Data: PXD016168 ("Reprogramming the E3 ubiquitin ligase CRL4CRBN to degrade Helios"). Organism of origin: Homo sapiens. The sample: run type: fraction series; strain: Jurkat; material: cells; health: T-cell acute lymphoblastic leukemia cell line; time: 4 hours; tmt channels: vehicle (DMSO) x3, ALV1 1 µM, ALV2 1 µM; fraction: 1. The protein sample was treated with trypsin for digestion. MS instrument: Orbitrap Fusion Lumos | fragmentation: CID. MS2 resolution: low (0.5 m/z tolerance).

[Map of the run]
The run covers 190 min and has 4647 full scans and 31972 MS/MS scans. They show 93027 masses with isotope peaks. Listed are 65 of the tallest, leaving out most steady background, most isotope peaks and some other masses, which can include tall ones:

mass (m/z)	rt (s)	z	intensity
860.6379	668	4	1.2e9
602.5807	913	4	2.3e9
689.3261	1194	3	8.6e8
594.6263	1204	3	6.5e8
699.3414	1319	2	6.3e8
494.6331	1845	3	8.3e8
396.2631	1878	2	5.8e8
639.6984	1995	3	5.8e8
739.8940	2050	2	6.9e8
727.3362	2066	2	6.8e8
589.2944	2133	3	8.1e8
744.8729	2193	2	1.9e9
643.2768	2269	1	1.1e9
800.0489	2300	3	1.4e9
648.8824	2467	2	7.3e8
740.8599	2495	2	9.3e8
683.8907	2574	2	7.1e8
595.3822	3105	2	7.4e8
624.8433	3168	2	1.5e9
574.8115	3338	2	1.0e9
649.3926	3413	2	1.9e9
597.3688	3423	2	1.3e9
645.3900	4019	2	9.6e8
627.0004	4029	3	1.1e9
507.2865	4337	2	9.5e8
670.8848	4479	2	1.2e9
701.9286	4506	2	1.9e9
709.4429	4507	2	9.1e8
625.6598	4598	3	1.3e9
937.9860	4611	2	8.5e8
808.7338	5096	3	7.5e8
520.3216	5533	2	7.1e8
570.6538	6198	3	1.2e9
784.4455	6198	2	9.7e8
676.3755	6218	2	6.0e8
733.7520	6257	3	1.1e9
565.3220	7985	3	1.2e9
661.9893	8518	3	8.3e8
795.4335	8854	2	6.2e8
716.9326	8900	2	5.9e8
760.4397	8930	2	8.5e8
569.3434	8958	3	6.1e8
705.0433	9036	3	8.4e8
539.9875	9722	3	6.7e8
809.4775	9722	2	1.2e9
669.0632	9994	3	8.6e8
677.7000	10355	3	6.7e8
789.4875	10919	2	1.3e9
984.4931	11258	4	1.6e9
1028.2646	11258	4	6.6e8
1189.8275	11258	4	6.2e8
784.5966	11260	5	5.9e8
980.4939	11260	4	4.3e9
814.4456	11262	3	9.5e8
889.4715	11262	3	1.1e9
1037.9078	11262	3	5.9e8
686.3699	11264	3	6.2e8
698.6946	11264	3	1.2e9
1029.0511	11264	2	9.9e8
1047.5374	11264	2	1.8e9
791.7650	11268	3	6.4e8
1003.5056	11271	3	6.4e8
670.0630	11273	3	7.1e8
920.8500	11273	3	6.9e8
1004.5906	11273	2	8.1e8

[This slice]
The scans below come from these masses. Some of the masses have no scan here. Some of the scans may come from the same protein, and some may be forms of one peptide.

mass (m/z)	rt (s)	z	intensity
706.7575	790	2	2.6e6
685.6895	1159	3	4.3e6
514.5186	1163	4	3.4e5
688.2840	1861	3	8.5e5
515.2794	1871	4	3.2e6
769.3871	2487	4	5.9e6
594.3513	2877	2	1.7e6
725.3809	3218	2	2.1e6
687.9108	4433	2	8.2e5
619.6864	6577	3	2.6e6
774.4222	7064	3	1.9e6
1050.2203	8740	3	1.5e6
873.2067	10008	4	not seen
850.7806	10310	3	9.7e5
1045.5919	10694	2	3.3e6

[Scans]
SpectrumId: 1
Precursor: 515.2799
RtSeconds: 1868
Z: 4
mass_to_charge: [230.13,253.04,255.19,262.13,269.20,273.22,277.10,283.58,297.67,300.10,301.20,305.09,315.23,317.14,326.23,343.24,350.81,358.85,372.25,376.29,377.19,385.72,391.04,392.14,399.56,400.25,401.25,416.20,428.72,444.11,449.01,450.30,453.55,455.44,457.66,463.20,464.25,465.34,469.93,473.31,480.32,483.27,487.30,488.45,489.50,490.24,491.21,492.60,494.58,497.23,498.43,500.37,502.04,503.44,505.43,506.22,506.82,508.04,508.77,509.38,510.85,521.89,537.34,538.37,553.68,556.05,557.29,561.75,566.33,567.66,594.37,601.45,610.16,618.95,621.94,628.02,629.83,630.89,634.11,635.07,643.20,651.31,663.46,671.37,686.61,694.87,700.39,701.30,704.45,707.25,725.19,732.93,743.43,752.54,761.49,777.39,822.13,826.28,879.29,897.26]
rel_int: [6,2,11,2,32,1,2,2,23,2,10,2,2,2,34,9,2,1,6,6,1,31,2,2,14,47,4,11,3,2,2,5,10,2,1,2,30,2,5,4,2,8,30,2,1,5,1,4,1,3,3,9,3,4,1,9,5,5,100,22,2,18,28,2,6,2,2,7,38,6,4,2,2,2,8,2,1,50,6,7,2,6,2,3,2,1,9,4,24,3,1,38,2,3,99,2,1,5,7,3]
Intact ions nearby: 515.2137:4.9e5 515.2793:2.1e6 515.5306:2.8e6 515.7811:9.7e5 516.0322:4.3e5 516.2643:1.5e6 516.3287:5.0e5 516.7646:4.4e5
ID: (tmt)-AVHGGFEDC(cam)RPLNK(tmt) (high)
From: Histone-lysine N-methyltransferase 2C (KMT2C, Q8NEZ4)
Fragment matches: 269.20 = b3^2+, 297.67 = b4^2+, 301.20 = b1, 326.23 = b5^2+, 376.29 = y1, 377.19 = y1 M+1, 400.25 = b2, 401.25 = b2 M+1, 453.55 = b10^3+, 464.25 = b7^2+, 490.24 = y2, 491.21 = y2 M+1, 508.77 = y6^2+, 509.38 = a3, 521.89 = b8^2+, 537.34 = b3, 538.37 = b3 M+1, 566.33 = y7^2+, 594.37 = b4, 621.94 = y8-H2O^2+, 630.89 = y8^2+, 651.31 = b5, 700.39 = y4, 701.30 = y4 M+1, 704.45 = y9^2+, 732.93 = y10^2+, 761.49 = y11^2+

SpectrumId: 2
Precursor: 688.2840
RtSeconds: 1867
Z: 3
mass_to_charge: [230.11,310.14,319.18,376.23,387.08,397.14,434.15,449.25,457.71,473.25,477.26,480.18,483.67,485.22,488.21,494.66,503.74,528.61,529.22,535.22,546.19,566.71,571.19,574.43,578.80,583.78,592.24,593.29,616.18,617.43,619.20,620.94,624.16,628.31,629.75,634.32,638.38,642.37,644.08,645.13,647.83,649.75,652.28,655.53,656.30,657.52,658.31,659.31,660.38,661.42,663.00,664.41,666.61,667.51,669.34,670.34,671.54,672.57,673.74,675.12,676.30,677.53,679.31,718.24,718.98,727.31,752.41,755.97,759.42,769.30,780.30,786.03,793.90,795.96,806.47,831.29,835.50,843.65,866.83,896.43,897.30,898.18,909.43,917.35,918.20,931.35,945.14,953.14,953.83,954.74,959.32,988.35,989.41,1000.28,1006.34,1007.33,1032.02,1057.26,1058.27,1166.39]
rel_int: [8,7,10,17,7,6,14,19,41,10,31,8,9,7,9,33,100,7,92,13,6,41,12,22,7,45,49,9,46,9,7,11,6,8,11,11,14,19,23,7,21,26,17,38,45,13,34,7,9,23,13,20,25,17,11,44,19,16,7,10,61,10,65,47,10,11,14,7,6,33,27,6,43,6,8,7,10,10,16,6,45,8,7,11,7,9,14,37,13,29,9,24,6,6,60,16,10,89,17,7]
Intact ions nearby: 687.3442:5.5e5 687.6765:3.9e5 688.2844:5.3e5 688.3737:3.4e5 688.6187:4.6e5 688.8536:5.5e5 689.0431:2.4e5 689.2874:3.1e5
ID: (tmt)-S(ph)WGEQC(cam)PETSGTDSGR (fairly high)
From: Inositol-trisphosphate 3-kinase B (ITPKB, P27987)
Fragment matches: 319.18 = y3, 397.14 = b1, 434.15 = y4, 485.22 = b2-H3PO4, 503.74 = y10^2+, 535.22 = y5, 583.78 = y11^2+, 592.24 = y6, 642.37 = b8^2+, 647.83 = y12^2+, 655.53 = p-H3PO4^3+, 679.31 = y7, 727.31 = b10-H2O^2+, 769.30 = b4, 780.30 = y8, 806.47 = b12-H2O^2+, 897.30 = b5, 898.18 = b5 M+1, 909.43 = y9, 945.14 = b15^2+, 959.32 = b6-H3PO4, 1006.34 = y10, 1007.33 = y10 M+1, 1057.26 = b6, 1058.27 = b6 M+1, 1166.39 = y11

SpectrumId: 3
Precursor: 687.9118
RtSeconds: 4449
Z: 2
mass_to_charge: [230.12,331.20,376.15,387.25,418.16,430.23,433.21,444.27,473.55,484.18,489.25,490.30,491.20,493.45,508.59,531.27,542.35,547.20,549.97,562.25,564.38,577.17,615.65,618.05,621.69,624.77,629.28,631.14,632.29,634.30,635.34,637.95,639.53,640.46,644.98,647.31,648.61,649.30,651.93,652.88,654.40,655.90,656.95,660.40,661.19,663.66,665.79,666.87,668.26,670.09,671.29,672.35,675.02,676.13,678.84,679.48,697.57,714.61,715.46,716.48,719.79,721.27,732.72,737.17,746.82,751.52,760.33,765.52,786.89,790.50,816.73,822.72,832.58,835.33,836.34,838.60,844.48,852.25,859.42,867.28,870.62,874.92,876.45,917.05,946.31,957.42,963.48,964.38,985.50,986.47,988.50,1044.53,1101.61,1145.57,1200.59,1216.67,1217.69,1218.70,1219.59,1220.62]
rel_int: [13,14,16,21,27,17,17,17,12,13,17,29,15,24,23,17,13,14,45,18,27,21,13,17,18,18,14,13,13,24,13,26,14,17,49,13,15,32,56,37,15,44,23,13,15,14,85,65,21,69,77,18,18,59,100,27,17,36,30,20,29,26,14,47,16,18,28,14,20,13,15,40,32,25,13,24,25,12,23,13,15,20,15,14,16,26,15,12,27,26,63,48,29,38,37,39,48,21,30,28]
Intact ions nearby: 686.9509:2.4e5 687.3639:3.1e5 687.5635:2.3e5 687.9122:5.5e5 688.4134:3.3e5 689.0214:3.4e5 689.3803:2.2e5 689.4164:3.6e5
ID: (tmt)-TSLTQVEIVR (fairly high)
From: Rho guanine nucleotide exchange factor 26 (ARHGEF26, Q96DR7)
Fragment matches: 331.20 = b1, 387.25 = y3, 418.16 = b2, 531.27 = b3, 678.84 = p-H2O^2+, 760.33 = b5, 844.48 = y7, 859.42 = b6, 957.42 = y8, 988.50 = b7, 1044.53 = y9, 1101.61 = b8, 1200.59 = b9

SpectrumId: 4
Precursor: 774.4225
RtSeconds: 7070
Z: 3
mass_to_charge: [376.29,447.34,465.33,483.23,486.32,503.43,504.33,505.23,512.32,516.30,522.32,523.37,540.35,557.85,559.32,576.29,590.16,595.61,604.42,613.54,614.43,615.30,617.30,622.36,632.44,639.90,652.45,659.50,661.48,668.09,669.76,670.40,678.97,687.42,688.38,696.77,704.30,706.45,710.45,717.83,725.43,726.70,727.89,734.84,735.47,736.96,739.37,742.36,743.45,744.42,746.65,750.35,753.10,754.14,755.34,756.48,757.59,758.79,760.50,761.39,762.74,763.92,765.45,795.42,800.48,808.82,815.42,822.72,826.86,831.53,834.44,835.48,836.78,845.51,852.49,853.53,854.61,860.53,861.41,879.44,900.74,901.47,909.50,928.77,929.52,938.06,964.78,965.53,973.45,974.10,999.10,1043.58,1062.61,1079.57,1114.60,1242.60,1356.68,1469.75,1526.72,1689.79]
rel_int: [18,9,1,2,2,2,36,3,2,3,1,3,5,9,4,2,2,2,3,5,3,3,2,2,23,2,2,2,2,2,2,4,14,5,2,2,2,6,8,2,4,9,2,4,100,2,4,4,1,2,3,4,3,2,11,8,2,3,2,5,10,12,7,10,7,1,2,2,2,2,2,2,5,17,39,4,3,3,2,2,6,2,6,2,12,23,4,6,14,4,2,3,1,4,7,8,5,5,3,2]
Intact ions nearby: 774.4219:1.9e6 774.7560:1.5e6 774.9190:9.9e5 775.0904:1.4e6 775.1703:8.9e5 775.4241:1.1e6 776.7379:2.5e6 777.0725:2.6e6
ID: (tmt)-TLDGALENAQNLGYQGAK(tmt) (high)
From: Protein-glucosylgalactosylhydroxylysine glucosidase (PGGHG, Q32M88)
Fragment matches: 376.29 = y1, 447.34 = y2, 504.33 = y3, 505.23 = y3 M+1, 540.35 = y8^2+, 557.85 = b9^2+, 559.32 = b3, 604.42 = y9^2+, 632.44 = y4, 678.97 = b11^2+, 687.42 = b5, 688.38 = b5 M+1, 726.70 = b12-H2O^2+, 735.47 = b12^2+, 755.34 = b13-H2O^2+ or b13-NH3^2+, 761.39 = y12^2+, 763.92 = b13^2+, 795.42 = y5, 800.48 = b6, 835.48 = y6-NH3, 845.51 = b14^2+, 852.49 = y6, 909.50 = b15^2+, 929.52 = b7, 938.06 = b16^2+, 965.53 = y7, 973.45 = b17^2+, 1043.58 = b8, 1079.57 = y8, 1114.60 = b9, 1242.60 = b10, 1356.68 = b11, 1469.75 = b12, 1526.72 = b13

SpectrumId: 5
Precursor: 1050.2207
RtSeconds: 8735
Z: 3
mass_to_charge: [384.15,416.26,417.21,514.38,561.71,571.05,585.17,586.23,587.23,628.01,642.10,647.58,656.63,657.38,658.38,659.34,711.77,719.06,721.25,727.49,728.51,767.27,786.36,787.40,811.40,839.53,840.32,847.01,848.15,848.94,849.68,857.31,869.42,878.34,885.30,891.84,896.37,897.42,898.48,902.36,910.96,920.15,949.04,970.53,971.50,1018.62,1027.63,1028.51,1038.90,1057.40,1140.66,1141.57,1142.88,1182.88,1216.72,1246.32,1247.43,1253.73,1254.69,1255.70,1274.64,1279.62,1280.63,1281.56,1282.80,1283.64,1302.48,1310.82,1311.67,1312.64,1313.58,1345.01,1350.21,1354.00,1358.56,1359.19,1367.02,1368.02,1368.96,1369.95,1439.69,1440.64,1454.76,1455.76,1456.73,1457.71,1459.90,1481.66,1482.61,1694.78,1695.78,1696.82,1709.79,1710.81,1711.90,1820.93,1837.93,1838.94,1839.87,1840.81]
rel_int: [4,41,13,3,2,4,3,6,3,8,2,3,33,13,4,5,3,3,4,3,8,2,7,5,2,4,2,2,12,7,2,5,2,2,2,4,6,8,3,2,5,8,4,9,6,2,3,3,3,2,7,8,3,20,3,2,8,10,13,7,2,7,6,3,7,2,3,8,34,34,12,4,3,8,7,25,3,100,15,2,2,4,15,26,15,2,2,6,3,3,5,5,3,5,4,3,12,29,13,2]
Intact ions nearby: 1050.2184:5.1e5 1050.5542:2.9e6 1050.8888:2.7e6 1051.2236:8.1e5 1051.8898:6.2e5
ID: (tmt)-VEGGSPTLGLLGGSPSAQPGTGNVEAGIPSGR (high)
From: Inositol-trisphosphate 3-kinase B (ITPKB, P27987)
Fragment matches: 416.26 = y4, 417.21 = y4 M+1, 656.63 = y14^2+, 657.38 = y7, 658.38 = y7 M+1, 659.34 = b5, 786.36 = y8, 848.15 = y18^2+, 970.53 = b8, 971.50 = b8 M+1, 1027.63 = b9, 1140.66 = b10, 1253.73 = b11, 1310.82 = b12 or b27^2+, 1311.67 = y14, 1312.64 = y14 M+1, 1439.69 = y15, 1454.76 = b14, 1694.78 = y18, 1837.93 = b18, 1838.94 = y20, 1839.87 = y20 M+1

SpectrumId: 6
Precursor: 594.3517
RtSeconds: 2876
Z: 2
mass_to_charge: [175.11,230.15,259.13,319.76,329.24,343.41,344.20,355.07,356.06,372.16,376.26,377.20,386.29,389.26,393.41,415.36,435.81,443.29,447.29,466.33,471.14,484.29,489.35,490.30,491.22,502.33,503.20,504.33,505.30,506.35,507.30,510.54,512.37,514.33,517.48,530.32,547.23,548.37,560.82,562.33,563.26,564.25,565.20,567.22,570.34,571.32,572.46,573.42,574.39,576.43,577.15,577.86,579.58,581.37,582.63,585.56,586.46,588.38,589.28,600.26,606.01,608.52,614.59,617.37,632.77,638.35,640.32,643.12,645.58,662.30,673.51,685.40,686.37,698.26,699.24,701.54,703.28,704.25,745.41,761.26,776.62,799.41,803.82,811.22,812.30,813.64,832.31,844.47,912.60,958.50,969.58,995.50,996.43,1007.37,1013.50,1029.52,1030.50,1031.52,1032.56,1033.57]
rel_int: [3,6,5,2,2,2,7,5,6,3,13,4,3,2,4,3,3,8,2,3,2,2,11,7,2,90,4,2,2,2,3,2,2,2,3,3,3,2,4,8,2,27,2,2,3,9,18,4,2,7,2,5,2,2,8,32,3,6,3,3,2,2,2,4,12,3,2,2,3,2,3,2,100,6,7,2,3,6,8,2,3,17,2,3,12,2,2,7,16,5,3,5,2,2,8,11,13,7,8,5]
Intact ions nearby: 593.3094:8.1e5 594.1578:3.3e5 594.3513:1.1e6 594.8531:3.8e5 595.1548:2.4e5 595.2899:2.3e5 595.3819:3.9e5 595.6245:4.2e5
ID: (tmt)-NVQDIITR (high)
From: Calmodulin-lysine N-methyltransferase (CAMKMT, Q7Z624)
Fragment matches: 175.11 = y1, 259.13 = y2-NH3, 344.20 = b1, 389.26 = y3, 415.36 = a2, 443.29 = b2, 484.29 = y4-H2O, 502.33 = y4, 503.20 = y4 M+1, 571.32 = b3, 585.56 = p-H2O^2+, 617.37 = y5, 686.37 = b4, 745.41 = y6, 799.41 = b5, 844.47 = y7, 912.60 = b6, 995.50 = b7-H2O, 996.43 = b7-H2O M+1, 1013.50 = b7

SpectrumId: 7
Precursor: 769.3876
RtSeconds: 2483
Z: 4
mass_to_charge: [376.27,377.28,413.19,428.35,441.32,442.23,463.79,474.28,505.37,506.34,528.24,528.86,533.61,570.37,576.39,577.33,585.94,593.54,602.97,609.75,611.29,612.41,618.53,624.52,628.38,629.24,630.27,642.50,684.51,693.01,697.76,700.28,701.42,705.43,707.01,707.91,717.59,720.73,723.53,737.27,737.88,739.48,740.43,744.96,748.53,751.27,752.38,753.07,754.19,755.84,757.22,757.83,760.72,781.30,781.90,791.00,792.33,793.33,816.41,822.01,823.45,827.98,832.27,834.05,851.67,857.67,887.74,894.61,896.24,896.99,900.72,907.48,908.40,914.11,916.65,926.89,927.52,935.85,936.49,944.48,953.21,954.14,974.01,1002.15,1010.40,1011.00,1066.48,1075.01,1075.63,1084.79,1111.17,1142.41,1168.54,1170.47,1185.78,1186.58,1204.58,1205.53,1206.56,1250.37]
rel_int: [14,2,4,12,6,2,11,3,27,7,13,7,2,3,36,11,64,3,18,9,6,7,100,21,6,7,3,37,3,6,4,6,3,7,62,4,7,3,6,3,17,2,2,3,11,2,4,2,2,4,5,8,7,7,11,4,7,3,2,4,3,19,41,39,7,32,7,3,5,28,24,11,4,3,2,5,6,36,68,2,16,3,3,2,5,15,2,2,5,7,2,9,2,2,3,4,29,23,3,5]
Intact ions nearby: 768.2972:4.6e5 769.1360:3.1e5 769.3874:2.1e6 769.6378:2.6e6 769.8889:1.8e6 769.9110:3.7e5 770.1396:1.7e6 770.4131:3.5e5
ID: (tmt)-EDHEDAEDLETK(tmt)PTVDSEAEK(tmt) (high)
From: Zinc finger protein 131 (ZNF131, P52739)
Fragment matches: 376.27 = y1, 377.28 = y1 M+1, 428.35 = b5^2+, 463.79 = b6^2+, 474.28 = b2, 505.37 = y2, 506.34 = y2 M+1, 528.24 = b7^2+, 576.39 = y3, 577.33 = y3 M+1, 585.94 = b8^2+, 602.97 = y9^2+, 611.29 = b3, 624.52 = b12^3+, 642.50 = b9^2+, 705.43 = y4, 707.01 = b10^2+, 748.53 = b11-H2O^2+, 781.90 = y10^2+, 832.27 = y11^2+, 834.05 = b18^3+, 857.67 = b19^3+, 907.48 = y6, 935.85 = b12^2+, 953.21 = y13^2+, 1011.00 = y14^2+, 1142.41 = b16^2+ or a8, 1170.47 = b8, 1204.58 = y9, 1205.53 = y9 M+1

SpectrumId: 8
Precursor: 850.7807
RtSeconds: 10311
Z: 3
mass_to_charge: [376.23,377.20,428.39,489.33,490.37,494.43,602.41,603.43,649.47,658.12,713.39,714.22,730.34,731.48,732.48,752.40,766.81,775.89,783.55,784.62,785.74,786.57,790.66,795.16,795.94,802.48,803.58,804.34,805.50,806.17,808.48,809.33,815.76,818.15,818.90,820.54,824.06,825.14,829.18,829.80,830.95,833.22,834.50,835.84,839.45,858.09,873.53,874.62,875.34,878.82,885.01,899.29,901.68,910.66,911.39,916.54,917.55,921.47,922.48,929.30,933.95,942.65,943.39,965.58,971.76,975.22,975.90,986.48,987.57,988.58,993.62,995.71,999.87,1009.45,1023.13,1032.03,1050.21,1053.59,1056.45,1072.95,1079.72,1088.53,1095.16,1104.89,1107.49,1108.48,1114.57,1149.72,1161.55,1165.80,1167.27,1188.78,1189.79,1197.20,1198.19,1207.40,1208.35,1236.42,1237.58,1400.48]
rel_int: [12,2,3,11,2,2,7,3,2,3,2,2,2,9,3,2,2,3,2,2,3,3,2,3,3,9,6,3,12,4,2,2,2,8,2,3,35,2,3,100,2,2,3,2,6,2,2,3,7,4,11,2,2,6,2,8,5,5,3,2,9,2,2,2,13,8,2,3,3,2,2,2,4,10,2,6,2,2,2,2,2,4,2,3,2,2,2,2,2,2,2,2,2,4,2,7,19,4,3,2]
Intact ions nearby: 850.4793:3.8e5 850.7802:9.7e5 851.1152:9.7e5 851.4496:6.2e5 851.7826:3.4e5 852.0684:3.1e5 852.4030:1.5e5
ID: (tmt)-LAFSC(cam)IWEM(ox)NHNAEILK(tmt) (high)
From: Exosome complex exonuclease RRP44 (DIS3, Q9Y2L1)
Fragment matches: 376.23 = y1, 377.20 = y1 M+1, 489.33 = y2, 490.37 = y2 M+1, 602.41 = y3, 603.43 = y3 M+1, 731.48 = y4, 732.48 = y4 M+1, 802.48 = y5, 803.58 = y5 M+1, 808.48 = b5, 916.54 = y6, 917.55 = y6 M+1, 921.47 = b6, 922.48 = b6 M+1, 975.22 = b14^2+

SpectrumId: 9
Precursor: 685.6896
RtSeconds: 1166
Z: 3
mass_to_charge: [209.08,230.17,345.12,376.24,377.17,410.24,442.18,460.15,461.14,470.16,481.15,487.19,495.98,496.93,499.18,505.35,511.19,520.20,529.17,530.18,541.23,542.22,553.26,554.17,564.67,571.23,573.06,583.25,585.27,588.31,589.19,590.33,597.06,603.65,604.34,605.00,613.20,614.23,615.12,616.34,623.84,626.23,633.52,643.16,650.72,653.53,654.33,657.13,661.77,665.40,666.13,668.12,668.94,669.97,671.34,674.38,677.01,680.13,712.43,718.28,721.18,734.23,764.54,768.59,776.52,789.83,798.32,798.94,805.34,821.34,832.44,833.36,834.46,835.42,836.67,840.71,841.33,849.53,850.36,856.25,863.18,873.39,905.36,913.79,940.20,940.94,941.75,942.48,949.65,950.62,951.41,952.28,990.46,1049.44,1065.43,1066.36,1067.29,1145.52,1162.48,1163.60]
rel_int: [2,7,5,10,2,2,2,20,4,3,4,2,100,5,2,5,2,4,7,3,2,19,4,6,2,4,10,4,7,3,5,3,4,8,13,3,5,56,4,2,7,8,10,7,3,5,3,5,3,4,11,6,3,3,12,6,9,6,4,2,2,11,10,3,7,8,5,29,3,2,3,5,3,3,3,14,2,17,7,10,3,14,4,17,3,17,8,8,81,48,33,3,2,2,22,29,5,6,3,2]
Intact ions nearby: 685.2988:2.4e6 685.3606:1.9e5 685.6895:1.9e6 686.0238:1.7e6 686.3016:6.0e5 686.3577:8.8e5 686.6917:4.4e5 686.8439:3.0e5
ID: (tmt)-DDEMETDK(tmt)QEK(tmt) (high)
From: Proteasome activator complex subunit 2 (PSME2, Q9UL46)
Fragment matches: 345.12 = b1, 376.24 = y1, 377.17 = y1 M+1, 460.15 = b2, 461.14 = b2 M+1, 495.98 = y4^2+, 505.35 = y2, 589.19 = b3, 604.34 = y6^2+, 633.52 = y3, 734.23 = y8^2+, 840.71 = b10^2+, 849.53 = b5, 850.36 = b5 M+1, 856.25 = y10^2+, 1065.43 = b7

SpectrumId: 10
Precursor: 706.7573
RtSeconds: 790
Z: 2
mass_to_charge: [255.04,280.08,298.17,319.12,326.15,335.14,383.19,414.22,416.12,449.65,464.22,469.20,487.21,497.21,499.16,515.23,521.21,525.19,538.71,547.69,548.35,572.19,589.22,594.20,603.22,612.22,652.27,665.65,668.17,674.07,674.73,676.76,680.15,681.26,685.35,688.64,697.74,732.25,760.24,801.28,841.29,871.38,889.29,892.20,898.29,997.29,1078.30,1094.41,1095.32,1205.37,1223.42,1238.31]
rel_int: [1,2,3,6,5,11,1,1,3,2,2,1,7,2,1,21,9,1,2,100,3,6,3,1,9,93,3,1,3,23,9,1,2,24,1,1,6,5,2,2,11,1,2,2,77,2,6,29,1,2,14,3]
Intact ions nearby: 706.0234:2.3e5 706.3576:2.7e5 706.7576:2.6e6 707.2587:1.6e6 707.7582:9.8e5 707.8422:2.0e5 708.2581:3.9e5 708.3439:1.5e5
ID: (ac)-M(ox)EPVGC(cam)C(cam)GEC(cam)R (high)
From: F-box only protein 22 (FBXO22, Q8NEZ5)
Fragment matches: 319.12 = b2, 335.14 = y2, 416.12 = b3, 464.22 = y3, 487.21 = a4, 497.21 = b4-H2O, 515.23 = b4, 521.21 = y4, 547.69 = y9^2+, 572.19 = b5, 603.22 = y10-H2O^2+, 612.22 = y10^2+, 681.26 = y5, 697.74 = p-H2O^2+, 732.25 = b6, 841.29 = y6, 892.20 = b7, 898.29 = y7, 997.29 = y8, 1078.30 = b9, 1094.41 = y9, 1095.32 = y9 M+1, 1205.37 = y10-H2O, 1223.42 = y10, 1238.31 = b10

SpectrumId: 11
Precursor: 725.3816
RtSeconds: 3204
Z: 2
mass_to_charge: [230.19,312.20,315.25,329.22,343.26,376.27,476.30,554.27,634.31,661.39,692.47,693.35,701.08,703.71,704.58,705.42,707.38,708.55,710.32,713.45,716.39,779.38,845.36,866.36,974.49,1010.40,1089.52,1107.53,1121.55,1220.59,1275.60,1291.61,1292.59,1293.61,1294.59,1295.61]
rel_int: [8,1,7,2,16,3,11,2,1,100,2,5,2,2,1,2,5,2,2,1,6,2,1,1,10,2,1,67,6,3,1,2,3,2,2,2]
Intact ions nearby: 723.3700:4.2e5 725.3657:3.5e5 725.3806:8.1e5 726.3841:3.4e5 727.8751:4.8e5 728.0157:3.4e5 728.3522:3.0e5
ID: (tmt)-LPGSSSSEFPGR (high)
From: Protein-glucosylgalactosylhydroxylysine glucosidase (PGGHG, Q32M88)
Fragment matches: 315.25 = a1, 329.22 = y3, 343.26 = b1, 476.30 = y4, 554.27 = y11^2+, 692.47 = y6, 716.39 = p-H2O^2+, 974.49 = b8, 1089.52 = y11-H2O, 1107.53 = y11, 1121.55 = b9

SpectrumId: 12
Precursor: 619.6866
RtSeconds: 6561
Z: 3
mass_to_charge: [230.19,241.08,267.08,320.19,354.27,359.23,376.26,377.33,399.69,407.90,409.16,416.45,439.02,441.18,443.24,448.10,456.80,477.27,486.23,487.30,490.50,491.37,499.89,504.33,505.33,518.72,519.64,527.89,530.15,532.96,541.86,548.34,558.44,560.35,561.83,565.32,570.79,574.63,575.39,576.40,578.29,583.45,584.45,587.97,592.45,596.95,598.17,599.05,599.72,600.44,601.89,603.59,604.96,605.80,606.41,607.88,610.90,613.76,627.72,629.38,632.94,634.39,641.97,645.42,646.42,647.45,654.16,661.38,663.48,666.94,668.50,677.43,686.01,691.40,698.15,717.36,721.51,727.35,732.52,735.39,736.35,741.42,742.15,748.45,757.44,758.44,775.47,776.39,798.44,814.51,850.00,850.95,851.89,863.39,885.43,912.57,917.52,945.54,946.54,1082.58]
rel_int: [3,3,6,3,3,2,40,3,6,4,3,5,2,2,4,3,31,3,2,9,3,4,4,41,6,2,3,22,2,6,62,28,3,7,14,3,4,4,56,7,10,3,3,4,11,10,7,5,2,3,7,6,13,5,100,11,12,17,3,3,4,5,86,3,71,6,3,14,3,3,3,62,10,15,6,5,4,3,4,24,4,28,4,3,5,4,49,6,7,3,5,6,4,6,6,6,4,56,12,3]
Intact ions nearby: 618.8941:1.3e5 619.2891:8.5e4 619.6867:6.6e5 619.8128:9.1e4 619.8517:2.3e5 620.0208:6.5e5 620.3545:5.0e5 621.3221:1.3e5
ID: (tmt)-WAFTPLHEAAQK(tmt) (high)
From: Poly [ADP-ribose] polymerase tankyrase-1 (TNKS, O95271) (or a close relative)
Fragment matches: 376.26 = y1, 377.33 = y1 M+1, 456.80 = y6^2+, 487.30 = b2, 504.33 = y2, 505.33 = y2 M+1, 541.86 = b7^2+, 561.83 = y8^2+, 575.39 = y3, 576.40 = y3 M+1, 606.41 = a3 or b8^2+, 613.76 = p-H2O^3+, 634.39 = b3, 641.97 = b9^2+, 646.42 = y4, 647.45 = y4 M+1, 677.43 = b10^2+, 686.01 = y10^2+, 717.36 = b4-H2O, 735.39 = b4, 736.35 = b4 M+1, 741.42 = b11^2+, 757.44 = y5-H2O, 775.47 = y5, 776.39 = y5 M+1, 912.57 = y6, 945.54 = b6, 946.54 = b6 M+1, 1082.58 = b7

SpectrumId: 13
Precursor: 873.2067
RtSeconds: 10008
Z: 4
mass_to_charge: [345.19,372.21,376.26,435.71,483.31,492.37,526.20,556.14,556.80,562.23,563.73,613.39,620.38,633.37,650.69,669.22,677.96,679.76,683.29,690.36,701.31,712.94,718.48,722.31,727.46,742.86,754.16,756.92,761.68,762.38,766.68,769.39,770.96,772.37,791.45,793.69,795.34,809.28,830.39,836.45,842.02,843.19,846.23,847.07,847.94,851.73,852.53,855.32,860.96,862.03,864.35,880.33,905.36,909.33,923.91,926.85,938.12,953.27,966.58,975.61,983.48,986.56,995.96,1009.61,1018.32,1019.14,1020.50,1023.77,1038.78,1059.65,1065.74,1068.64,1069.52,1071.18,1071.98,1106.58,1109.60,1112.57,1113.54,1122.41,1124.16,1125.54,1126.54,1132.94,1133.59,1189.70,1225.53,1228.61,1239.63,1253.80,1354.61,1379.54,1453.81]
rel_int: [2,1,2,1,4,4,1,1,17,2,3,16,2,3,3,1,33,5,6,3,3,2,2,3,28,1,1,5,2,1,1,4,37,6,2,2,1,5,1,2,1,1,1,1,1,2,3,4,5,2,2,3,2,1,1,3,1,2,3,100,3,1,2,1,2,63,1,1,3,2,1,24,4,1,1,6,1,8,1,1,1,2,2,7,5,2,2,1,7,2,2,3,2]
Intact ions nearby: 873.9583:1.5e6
ID: (tmt)-DPPTETLELEVSPDPASQILEHTQGAEK(tmt) (high)
From: FK506-binding protein-like (FKBPL, Q9UIM3)
Fragment matches: 556.80 = b8^2+, 613.39 = b9^2+, 633.37 = y4, 677.96 = y10^2+ or b10^2+, 727.46 = b11^2+, 769.39 = b5, 770.96 = b12^2+, 852.53 = b6-H2O, 926.85 = y15^2+, 975.61 = y16^2+, 983.48 = b7, 1019.14 = y17^2+, 1068.64 = y18^2+ or b18^2+, 1112.57 = b8, 1113.54 = b8 M+1, 1132.94 = y19^2+, 1189.70 = y20^2+, 1225.53 = b9

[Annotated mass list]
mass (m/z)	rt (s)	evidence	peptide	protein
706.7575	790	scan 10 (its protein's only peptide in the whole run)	(ac)-M(ox)EPVGC(cam)C(cam)GEC(cam)R	FBXO22 (rests on one peptide)
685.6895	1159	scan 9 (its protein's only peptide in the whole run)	(tmt)-DDEMETDK(tmt)QEK(tmt)	PSME2 (rests on one peptide)
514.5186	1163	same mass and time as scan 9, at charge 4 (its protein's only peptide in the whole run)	(tmt)-DDEMETDK(tmt)QEK(tmt)	PSME2 (rests on one peptide)
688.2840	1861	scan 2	(tmt)-S(ph)WGEQC(cam)PETSGTDSGR	ITPKB
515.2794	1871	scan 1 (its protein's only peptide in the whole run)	(tmt)-AVHGGFEDC(cam)RPLNK(tmt)	KMT2C (rests on one peptide)
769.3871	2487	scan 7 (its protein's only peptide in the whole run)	(tmt)-EDHEDAEDLETK(tmt)PTVDSEAEK(tmt)	ZNF131 (rests on one peptide)
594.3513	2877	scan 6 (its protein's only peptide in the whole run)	(tmt)-NVQDIITR	CAMKMT (rests on one peptide)
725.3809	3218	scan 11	(tmt)-LPGSSSSEFPGR	PGGHG
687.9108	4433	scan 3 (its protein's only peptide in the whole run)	(tmt)-TSLTQVEIVR	ARHGEF26 (rests on one peptide)
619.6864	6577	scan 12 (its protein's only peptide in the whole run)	(tmt)-WAFTPLHEAAQK(tmt)	TNKS (or a close relative) (rests on one peptide)
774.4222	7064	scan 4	(tmt)-TLDGALENAQNLGYQGAK(tmt)	PGGHG
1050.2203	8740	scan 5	(tmt)-VEGGSPTLGLLGGSPSAQPGTGNVEAGIPSGR	ITPKB
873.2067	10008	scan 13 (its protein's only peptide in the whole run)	(tmt)-DPPTETLELEVSPDPASQILEHTQGAEK(tmt)	FKBPL (rests on one peptide)
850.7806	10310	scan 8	(tmt)-LAFSC(cam)IWEM(ox)NHNAEILK(tmt)	DIS3
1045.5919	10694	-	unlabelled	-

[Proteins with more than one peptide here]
- Scans 2 and 5: 2 peptides of Inositol-trisphosphate 3-kinase B (ITPKB, P27987). These scans cover residues 204-219 and 443-474 of its 946 residues.
- Scans 4 and 11: 2 peptides of Protein-glucosylgalactosylhydroxylysine glucosidase (PGGHG, Q32M88). These scans cover residues 328-345 and 693-704 of its 737 residues.